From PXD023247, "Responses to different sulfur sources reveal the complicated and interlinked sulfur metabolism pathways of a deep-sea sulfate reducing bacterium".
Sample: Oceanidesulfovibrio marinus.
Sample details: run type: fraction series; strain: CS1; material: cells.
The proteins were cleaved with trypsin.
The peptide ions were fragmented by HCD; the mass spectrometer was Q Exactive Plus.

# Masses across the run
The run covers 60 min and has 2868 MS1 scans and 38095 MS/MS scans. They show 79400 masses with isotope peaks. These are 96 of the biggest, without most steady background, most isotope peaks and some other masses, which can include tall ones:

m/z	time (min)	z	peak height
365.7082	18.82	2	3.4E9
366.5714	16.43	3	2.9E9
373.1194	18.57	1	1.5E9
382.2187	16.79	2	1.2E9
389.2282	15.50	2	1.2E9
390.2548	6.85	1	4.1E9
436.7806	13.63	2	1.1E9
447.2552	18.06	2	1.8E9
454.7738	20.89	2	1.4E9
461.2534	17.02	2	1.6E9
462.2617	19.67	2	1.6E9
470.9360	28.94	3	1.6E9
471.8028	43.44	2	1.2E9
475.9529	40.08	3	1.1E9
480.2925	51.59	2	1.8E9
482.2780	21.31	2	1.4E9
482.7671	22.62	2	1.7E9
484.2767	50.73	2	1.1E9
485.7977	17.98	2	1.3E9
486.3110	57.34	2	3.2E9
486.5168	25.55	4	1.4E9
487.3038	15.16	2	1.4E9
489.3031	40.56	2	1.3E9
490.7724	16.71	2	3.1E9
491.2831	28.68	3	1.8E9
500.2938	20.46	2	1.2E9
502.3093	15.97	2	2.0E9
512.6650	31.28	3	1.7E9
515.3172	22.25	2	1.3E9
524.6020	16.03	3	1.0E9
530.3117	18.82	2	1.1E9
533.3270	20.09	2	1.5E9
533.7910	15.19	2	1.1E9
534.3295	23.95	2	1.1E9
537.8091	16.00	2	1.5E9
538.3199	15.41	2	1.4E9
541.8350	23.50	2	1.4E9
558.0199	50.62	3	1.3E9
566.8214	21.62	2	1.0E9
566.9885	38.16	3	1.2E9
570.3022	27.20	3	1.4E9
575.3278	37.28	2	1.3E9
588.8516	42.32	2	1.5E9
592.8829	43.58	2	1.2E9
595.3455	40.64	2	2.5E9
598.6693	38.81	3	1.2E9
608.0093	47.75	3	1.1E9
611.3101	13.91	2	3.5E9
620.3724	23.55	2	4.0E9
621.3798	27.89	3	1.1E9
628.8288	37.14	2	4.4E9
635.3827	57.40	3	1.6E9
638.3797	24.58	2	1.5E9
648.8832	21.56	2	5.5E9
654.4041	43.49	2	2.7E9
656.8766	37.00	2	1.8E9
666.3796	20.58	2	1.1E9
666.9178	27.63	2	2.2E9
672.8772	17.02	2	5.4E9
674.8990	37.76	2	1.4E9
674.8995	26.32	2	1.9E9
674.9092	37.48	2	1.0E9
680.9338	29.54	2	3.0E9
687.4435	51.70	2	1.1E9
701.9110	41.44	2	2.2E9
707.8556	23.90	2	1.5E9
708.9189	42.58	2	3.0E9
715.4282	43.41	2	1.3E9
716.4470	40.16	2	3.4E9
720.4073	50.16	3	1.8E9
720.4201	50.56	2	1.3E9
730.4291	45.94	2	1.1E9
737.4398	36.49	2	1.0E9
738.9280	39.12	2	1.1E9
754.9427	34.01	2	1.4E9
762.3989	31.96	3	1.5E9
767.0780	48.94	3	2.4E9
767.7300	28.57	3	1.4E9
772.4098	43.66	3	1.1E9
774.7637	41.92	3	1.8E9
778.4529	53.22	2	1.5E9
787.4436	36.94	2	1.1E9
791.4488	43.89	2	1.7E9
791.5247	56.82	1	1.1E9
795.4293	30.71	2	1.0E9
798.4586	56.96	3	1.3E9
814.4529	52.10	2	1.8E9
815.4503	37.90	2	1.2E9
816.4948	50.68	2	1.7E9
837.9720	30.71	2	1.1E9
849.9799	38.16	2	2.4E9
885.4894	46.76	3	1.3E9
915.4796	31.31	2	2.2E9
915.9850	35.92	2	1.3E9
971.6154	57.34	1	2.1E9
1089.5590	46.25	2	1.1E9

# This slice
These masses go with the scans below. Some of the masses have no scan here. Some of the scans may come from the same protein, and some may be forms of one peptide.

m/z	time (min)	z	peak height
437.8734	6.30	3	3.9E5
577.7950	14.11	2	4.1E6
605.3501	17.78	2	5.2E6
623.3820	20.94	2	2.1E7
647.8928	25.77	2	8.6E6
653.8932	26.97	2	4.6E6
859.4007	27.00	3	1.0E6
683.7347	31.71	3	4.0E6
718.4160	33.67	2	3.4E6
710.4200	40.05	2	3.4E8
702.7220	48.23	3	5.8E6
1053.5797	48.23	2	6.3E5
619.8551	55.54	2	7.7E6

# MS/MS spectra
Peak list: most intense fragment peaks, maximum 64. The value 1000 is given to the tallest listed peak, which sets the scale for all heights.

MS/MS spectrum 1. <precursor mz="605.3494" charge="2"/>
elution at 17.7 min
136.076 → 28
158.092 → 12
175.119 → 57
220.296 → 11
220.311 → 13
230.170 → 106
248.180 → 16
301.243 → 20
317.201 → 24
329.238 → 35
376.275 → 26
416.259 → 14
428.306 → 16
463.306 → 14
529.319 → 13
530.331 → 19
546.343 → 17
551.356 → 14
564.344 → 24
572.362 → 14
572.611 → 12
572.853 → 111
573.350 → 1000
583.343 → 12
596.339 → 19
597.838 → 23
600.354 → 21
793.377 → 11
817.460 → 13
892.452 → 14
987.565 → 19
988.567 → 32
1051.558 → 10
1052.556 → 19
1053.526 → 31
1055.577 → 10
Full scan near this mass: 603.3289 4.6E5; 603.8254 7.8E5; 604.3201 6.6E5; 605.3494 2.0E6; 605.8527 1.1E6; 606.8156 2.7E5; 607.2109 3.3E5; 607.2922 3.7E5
Best match: (+229.16)-VVGDM(+15.99)SK(+229.16)
Certainty: 90%
Alternative assignments: nothing close
Source protein: Response regulator (E8L03_06705, A0ABX6NDJ0)
Peak assignments:
- 230.170: cleaved tag
- 301.243: a1
- 329.238: b1
- 376.275: y1
- 428.306: b2
- 463.306: y2
- 546.343: y3-CH4SO
- 572.362: a4
- 573.350: parent-CH4SO++
- 596.339: parent-H2O++
- 600.354: b4
- 817.460: y6-CH4SO

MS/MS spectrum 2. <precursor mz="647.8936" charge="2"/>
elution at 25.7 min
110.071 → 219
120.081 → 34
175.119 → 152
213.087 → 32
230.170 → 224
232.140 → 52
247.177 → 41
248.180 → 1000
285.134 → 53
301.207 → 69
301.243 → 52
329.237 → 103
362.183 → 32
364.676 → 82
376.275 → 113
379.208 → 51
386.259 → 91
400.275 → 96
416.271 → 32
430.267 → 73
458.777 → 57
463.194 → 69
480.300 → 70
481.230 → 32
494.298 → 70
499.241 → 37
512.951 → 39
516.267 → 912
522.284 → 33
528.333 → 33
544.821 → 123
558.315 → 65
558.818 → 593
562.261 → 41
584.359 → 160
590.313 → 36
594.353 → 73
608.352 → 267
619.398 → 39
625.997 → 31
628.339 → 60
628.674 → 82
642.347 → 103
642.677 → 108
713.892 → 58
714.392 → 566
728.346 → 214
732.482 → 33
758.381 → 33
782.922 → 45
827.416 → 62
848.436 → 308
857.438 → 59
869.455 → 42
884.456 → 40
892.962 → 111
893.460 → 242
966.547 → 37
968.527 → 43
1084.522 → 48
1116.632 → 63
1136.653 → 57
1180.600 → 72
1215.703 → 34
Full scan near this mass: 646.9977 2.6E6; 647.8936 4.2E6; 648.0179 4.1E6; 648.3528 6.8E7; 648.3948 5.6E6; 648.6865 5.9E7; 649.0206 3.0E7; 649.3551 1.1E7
Best match: (+229.16)-VAQVYEK(+229.16)
Certainty: 85%
Alternative assignments: nothing close
Source protein: Disulfide reductase (DQK91_21720, A0A6P1ZBR9)
Peak assignments:
- 230.170: cleaved tag
- 301.243: a1
- 329.237: b1
- 376.275: y1
- 400.275: b2
- 528.333: b3
- 966.547: y6

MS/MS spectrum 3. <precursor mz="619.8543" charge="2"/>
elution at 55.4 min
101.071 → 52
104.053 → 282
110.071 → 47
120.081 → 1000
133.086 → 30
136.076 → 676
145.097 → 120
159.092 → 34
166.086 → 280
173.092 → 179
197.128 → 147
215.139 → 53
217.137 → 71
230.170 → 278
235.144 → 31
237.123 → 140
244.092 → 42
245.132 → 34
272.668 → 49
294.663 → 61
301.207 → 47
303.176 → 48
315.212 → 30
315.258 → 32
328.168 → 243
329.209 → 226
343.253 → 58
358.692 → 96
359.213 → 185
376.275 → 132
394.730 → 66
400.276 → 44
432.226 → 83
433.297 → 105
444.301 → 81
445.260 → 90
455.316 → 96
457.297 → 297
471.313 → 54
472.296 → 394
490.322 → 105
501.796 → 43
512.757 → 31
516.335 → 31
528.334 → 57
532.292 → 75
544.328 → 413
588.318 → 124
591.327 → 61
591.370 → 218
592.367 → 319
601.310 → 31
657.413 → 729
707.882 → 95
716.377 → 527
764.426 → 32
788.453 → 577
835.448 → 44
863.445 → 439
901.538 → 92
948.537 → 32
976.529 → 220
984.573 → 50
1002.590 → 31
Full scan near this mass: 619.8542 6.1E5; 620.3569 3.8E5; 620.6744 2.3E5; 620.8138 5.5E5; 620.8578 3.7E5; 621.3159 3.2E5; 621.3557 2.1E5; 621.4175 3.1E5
Best match: (+229.16)-SQVIMITAF
Certainty: 99%
Alternative assignments: nothing close
Source protein: Response regulator (E8L03_06705, A0ABX6NDJ0)
Peak assignments:
- 101.071: Imm-Q
- 104.053: Imm-M
- 120.081: Imm-F
- 166.086: y1
- 230.170: cleaved tag
- 237.123: y2
- 445.260: b2
- 516.335: a3
- 544.328: b3
- 657.413: b4
- 788.453: b5
- 901.538: b6
- 984.573: b7-H2O
- 1002.590: b7

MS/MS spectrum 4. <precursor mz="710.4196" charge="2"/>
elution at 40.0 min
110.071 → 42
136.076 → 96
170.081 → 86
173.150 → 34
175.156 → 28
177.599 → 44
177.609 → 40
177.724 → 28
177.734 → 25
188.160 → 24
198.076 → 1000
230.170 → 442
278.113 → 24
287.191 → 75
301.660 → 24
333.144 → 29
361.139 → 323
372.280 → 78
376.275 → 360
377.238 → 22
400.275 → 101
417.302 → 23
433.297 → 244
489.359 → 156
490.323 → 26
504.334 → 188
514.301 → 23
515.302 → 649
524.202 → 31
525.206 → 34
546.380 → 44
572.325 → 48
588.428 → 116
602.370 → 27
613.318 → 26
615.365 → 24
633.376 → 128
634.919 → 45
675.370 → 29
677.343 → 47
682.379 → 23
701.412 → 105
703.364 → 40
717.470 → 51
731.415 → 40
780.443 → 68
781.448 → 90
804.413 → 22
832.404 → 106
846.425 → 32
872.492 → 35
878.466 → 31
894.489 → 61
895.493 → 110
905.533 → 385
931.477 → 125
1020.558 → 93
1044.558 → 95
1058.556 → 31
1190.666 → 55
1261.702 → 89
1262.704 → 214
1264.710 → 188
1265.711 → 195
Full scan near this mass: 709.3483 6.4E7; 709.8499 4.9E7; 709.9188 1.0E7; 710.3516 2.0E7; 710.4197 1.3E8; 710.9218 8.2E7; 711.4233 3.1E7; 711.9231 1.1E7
Best match: (+229.16)-GIDGMEVLK(+229.16)
Certainty: 99%
Alternative assignments: nothing close
Source protein: Response regulator (E8L03_06705, A0ABX6NDJ0)
Peak assignments:
- 230.170: cleaved tag
- 287.191: b1
- 372.280: a2
- 376.275: y1
- 400.275: b2
- 489.359: y2
- 515.302: b3
- 572.325: b4
- 588.428: y3
- 675.370: a5
- 701.412: parent-H2O++
- 703.364: b5
- 717.470: y4
- 804.413: a6
- 832.404: b6
- 905.533: y6
- 931.477: b7
- 1020.558: y7
- 1044.558: b8

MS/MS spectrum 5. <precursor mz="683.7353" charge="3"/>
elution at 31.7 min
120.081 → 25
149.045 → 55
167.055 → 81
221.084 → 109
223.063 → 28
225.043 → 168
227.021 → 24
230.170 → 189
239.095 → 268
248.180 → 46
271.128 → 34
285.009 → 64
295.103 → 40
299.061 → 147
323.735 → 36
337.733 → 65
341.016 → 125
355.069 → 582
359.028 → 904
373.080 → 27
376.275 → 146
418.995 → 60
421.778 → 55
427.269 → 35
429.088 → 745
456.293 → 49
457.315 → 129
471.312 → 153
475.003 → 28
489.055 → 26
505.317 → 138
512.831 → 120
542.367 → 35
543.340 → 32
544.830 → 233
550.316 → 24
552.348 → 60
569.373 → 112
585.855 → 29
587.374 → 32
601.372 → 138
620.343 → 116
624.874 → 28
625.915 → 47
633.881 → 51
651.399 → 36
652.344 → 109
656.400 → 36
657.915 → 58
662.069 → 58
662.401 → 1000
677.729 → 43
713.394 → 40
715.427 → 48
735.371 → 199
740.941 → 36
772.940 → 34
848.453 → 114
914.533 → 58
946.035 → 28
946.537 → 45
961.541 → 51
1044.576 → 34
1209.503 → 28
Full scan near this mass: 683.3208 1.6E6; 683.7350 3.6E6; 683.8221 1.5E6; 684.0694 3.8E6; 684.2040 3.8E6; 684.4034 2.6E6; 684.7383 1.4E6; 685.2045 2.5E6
Best match: (+229.16)-SK(+229.16)PAVM(+15.99)IIDDEK(+229.16)
Certainty: 99%
Alternative assignments: nothing close
Source protein: Response regulator (E8L03_06705, A0ABX6NDJ0)
Peak assignments:
- 230.170: cleaved tag
- 337.733: b2++
- 376.275: y1
- 421.778: b4++
- 471.312: b5++
- 505.317: y2
- 544.830: b6++
- 601.372: b7++
- 620.343: y3
- 657.915: b8++
- 662.401: parent-CH4SO+++
- 677.729: parent-H2O+++
- 715.427: b9++
- 735.371: y4
- 772.940: b10++
- 848.453: y5
- 961.541: y6
- 1044.576: y7-CH4SO

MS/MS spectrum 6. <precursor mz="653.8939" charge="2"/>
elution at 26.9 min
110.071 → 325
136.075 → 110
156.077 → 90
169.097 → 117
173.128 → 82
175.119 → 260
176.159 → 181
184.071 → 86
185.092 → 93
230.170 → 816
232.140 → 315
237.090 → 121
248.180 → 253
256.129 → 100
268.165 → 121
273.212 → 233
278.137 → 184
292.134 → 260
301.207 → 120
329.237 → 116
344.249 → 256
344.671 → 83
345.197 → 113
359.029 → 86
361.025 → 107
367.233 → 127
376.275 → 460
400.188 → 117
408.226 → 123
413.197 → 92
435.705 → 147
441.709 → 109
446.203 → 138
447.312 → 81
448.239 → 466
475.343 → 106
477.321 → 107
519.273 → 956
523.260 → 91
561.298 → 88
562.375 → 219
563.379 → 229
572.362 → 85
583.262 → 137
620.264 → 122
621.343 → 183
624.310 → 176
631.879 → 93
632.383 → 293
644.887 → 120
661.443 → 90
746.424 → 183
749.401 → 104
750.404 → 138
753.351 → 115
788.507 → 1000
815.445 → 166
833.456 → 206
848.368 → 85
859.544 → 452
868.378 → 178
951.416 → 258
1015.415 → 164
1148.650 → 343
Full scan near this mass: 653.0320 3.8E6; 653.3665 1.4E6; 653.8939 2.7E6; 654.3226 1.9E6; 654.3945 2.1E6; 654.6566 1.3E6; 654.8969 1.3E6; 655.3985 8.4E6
Best match: (+229.16)-SMADLLAK(+229.16)
Certainty: 25%
Alternative assignments: nothing close
Source protein: Class I SAM-dependent methyltransferase (E8L03_19540, A0ABX6NK74), if the peptide is right
Peak assignments:
- 230.170: cleaved tag
- 376.275: y1
- 447.312: y2
- 448.239: b2
- 644.887: parent-H2O++
- 788.507: y5
- 859.544: y6
Looks chimeric with: (+229.16)-TSTINSIM(+15.99)DETYNAR (3+, m/z 654.32): y1 175.119, y4 523.260, y5 624.310, b4 632.383, b5 746.424, y6 753.351, b6 833.456, y7 868.378, y8 1015.415

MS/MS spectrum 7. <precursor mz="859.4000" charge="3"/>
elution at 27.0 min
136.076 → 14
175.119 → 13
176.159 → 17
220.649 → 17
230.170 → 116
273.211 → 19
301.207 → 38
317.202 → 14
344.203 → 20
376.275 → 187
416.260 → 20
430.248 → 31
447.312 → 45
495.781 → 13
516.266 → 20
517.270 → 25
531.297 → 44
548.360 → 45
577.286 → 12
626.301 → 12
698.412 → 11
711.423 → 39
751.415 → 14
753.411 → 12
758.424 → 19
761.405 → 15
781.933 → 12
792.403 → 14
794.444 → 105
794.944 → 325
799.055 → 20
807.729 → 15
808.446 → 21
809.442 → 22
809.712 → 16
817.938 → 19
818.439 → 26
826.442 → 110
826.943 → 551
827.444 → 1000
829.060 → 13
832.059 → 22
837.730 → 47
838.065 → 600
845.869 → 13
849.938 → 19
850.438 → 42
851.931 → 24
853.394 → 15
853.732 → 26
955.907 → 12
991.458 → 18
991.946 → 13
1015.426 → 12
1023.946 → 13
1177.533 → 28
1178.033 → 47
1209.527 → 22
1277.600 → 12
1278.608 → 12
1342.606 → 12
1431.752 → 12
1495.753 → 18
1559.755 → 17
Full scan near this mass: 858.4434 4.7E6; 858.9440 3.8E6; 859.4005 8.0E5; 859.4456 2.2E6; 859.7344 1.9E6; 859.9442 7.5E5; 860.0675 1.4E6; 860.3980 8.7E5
Best match: (+229.16)-SVDRPYC(+57.02)SGFC(+57.02)C(+57.02)M(+15.99)YTAK(+229.16)
Certainty: 90%
Alternative assignments: nothing close
Source protein: Disulfide reductase (DQK91_21720, A0A6P1ZBR9)
Peak assignments:
- 136.076: Imm-Y
- 230.170: cleaved tag
- 317.202: b1
- 344.203: b4++
- 376.275: y1
- 447.312: y2
- 531.297: b3
- 548.360: y3
- 626.301: b9++
- 711.423: y4
- 838.065: parent-CH4SO+++
- 853.394: parent-H2O+++
- 853.732: parent-H2O+++ isotope

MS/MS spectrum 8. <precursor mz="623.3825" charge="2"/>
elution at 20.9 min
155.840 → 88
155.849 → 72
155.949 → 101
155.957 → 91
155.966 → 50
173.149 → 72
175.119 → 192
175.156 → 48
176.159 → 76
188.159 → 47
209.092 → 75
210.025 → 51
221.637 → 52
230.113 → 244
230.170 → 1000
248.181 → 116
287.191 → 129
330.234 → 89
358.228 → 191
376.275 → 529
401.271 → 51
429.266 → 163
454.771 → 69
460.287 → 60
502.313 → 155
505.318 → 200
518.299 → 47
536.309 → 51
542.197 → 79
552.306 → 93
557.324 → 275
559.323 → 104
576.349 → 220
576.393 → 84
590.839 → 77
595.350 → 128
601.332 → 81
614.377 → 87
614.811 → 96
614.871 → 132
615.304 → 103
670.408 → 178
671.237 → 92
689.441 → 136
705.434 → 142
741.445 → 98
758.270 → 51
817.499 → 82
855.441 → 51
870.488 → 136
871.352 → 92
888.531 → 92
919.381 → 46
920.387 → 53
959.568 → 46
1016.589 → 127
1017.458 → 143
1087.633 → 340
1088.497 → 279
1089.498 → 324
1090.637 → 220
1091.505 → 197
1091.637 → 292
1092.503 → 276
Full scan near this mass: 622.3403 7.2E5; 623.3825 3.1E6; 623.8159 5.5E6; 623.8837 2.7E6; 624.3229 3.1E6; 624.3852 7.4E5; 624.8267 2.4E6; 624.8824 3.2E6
Best match: (+229.16)-GAAQLAEK(+229.16)
Certainty: 99%
Alternative assignments: nothing close
Source protein: Disulfide reductase (DQK91_21720, A0A6P1ZBR9)
Peak assignments:
- 230.170: cleaved tag
- 287.191: b1
- 330.234: a2
- 358.228: b2
- 376.275: y1
- 401.271: a3
- 429.266: b3
- 505.318: y2
- 557.324: b4
- 559.323: y3-NH3
- 576.349: y3
- 614.377: parent-H2O++
- 614.871: parent-NH3++
- 670.408: b5
- 689.441: y4
- 741.445: b6
- 817.499: y5
- 870.488: b7
- 888.531: y6
- 959.568: y7

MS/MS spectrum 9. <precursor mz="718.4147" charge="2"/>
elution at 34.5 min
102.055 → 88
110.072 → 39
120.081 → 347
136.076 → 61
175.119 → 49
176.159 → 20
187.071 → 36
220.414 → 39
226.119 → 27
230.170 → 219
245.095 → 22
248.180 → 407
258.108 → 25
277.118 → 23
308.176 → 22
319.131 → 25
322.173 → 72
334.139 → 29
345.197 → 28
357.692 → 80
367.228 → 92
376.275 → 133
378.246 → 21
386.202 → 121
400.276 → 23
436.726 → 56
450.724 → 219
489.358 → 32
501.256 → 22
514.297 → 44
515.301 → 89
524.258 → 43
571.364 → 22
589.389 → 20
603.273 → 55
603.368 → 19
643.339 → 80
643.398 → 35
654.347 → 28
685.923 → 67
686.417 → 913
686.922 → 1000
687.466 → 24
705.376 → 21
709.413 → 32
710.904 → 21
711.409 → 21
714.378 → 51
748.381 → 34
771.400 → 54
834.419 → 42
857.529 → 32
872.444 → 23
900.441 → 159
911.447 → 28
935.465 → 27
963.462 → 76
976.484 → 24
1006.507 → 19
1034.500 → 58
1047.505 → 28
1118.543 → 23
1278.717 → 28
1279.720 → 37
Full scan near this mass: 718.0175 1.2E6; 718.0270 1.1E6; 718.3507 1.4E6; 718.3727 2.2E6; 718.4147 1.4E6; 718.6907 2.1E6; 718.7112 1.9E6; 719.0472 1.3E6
Against scan 4, this peptide measures about 15.99 Da heavier. Recurring here: scan 4's b2, b3, y1 and y2.
Best match: (+229.16)-GIDGM(+15.99)EVLK(+229.16)
Certainty: 90%
Alternative assignments: nothing close
Source protein: Response regulator (E8L03_06705, A0ABX6NDJ0)
Peak assignments:
- 102.055: Imm-E
- 230.170: cleaved tag
- 376.275: y1
- 400.276: b2
- 489.358: y2
- 515.301: b3
- 686.417: parent-CH4SO++
- 686.922: parent-CH4SO++ isotope
- 709.413: parent-H2O++
- 857.529: y6-CH4SO

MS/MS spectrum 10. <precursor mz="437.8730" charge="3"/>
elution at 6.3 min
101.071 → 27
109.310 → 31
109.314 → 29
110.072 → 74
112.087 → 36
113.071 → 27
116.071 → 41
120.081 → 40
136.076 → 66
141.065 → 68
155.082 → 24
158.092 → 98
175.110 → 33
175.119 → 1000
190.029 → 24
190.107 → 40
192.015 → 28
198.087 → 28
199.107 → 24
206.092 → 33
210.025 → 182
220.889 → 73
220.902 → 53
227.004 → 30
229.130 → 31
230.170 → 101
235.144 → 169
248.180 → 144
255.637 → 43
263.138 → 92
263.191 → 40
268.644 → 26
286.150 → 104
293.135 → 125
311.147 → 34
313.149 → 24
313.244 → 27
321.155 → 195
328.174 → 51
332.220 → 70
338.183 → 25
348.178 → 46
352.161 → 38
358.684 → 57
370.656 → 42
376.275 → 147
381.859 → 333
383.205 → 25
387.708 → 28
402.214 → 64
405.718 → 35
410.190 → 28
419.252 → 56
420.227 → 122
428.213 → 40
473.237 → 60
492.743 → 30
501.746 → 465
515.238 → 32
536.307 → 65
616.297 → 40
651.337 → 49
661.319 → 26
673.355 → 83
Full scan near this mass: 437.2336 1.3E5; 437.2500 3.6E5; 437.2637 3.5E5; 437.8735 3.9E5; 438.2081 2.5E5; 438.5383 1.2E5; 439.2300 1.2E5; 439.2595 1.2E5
Best match: unknown

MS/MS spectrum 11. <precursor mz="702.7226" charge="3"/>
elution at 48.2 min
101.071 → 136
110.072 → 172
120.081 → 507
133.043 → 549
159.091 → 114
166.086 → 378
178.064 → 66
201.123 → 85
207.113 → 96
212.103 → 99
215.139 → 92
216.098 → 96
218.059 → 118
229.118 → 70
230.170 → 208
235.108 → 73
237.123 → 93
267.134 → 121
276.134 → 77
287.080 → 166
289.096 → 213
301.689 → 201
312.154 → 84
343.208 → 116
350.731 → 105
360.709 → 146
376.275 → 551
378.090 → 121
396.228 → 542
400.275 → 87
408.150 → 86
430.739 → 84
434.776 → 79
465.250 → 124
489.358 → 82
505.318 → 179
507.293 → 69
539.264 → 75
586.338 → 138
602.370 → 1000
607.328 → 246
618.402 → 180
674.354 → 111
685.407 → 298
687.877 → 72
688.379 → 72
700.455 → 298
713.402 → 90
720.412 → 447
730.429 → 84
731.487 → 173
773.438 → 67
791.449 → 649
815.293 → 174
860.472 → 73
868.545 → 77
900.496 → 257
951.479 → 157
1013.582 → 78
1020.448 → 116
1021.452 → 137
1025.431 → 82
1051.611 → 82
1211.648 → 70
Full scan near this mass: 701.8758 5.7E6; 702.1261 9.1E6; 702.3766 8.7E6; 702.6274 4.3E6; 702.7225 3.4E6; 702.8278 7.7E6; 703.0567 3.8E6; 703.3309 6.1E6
Best match: (+229.16)-QDLVSQLESFQPEK(+229.16)
Certainty: 99%
Alternative assignments: nothing close
Source protein: Organic solvent ABC transporter permease (DQK91_08315, A0A6P1ZLE5)
Peak assignments:
- 101.071: Imm-Q
- 120.081: Imm-F
- 230.170: cleaved tag
- 301.689: y3++
- 376.275: y1
- 430.739: y5-NH3++
- 505.318: y2
- 586.338: b3
- 602.370: y3
- 685.407: b4
- 713.402: y4-NH3
- 730.429: y4
- 860.472: y5-NH3
- 900.496: b6
- 1013.582: b7
- 1211.648: b9-H2O
Looks chimeric with: (+229.16)-GLPIGGQQAWHLLEK(+229.16) (3+, m/z 702.42): b2 400.275, y3 618.402, y4 731.487, y5 868.545, b9 1051.611

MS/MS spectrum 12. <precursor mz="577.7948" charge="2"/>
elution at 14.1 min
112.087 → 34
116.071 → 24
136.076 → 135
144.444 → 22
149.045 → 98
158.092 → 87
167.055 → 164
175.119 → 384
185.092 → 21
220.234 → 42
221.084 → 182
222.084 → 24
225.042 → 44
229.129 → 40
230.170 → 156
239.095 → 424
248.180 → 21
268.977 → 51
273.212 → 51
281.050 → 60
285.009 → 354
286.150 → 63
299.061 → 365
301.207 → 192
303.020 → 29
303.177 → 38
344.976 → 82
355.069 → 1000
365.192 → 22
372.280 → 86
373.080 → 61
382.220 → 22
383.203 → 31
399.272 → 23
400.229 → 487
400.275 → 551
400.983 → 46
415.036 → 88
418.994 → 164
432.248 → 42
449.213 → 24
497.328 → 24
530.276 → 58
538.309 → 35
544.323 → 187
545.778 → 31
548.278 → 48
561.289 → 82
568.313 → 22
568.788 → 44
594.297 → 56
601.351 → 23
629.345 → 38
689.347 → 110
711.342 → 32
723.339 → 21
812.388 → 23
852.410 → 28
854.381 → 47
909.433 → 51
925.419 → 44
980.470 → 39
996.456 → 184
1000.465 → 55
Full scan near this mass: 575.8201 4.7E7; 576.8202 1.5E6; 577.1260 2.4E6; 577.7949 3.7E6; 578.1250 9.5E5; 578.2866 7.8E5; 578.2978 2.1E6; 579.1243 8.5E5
Best match: (+229.16)-AMEQYGAR
Certainty: 99%
Alternative assignments: nothing close
Source protein: Disulfide reductase (DQK91_21720, A0A6P1ZBR9)
Peak assignments:
- 112.087: Imm-R-NH3
- 136.076: Imm-Y
- 158.092: y1-NH3
- 175.119: y1
- 229.129: y2-NH3
- 230.170: cleaved tag
- 273.212: a1
- 286.150: y3-NH3
- 301.207: b1
- 303.177: y3
- 432.248: b2
- 449.213: y4-NH3
- 561.289: b3
- 568.788: parent-H2O++
- 594.297: y5
- 689.347: b4
- 723.339: y6
- 852.410: b5
- 854.381: y7
- 909.433: b6
- 980.470: b7

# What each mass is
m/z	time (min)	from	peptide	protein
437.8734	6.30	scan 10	not assigned	-
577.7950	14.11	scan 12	(+229.16)-AMEQYGAR	Disulfide reductase (A0A6P1ZBR9)
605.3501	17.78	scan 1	(+229.16)-VVGDM(+15.99)SK(+229.16)	Response regulator (A0ABX6NDJ0)
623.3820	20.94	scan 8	(+229.16)-GAAQLAEK(+229.16)	Disulfide reductase (A0A6P1ZBR9)
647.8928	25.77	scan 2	(+229.16)-VAQVYEK(+229.16)	Disulfide reductase (A0A6P1ZBR9)
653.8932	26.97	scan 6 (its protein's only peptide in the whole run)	(+229.16)-SMADLLAK(+229.16) (only a guess)	Class I SAM-dependent methyltransferase (A0ABX6NK74), if the peptide is right (rests on one peptide)
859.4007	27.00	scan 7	(+229.16)-SVDRPYC(+57.02)SGFC(+57.02)C(+57.02)M(+15.99)YTAK(+229.16)	Disulfide reductase (A0A6P1ZBR9)
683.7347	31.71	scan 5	(+229.16)-SK(+229.16)PAVM(+15.99)IIDDEK(+229.16)	Response regulator (A0ABX6NDJ0)
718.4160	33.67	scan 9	(+229.16)-GIDGM(+15.99)EVLK(+229.16)	Response regulator (A0ABX6NDJ0)
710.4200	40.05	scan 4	(+229.16)-GIDGMEVLK(+229.16)	Response regulator (A0ABX6NDJ0)
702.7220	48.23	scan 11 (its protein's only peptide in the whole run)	(+229.16)-QDLVSQLESFQPEK(+229.16)	Organic solvent ABC transporter permease (A0A6P1ZLE5) (rests on one peptide)
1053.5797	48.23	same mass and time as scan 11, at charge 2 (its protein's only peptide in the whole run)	(+229.16)-QDLVSQLESFQPEK(+229.16)	Organic solvent ABC transporter permease (A0A6P1ZLE5) (rests on one peptide)
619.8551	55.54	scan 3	(+229.16)-SQVIMITAF	Response regulator (A0ABX6NDJ0)

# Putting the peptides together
- Scans 1, 3, 4, 5 and 9: 4 peptides of Response regulator (E8L03_06705, A0ABX6NDJ0). These scans cover residues 2-20, 59-67 and 76-84 of its 124 residues.
- Scans 2, 7, 8 and 12: 4 peptides of Disulfide reductase (DQK91_21720, A0A6P1ZBR9). These scans cover residues 395-411, 446-453, 459-465 and 500-507 of its 659 residues.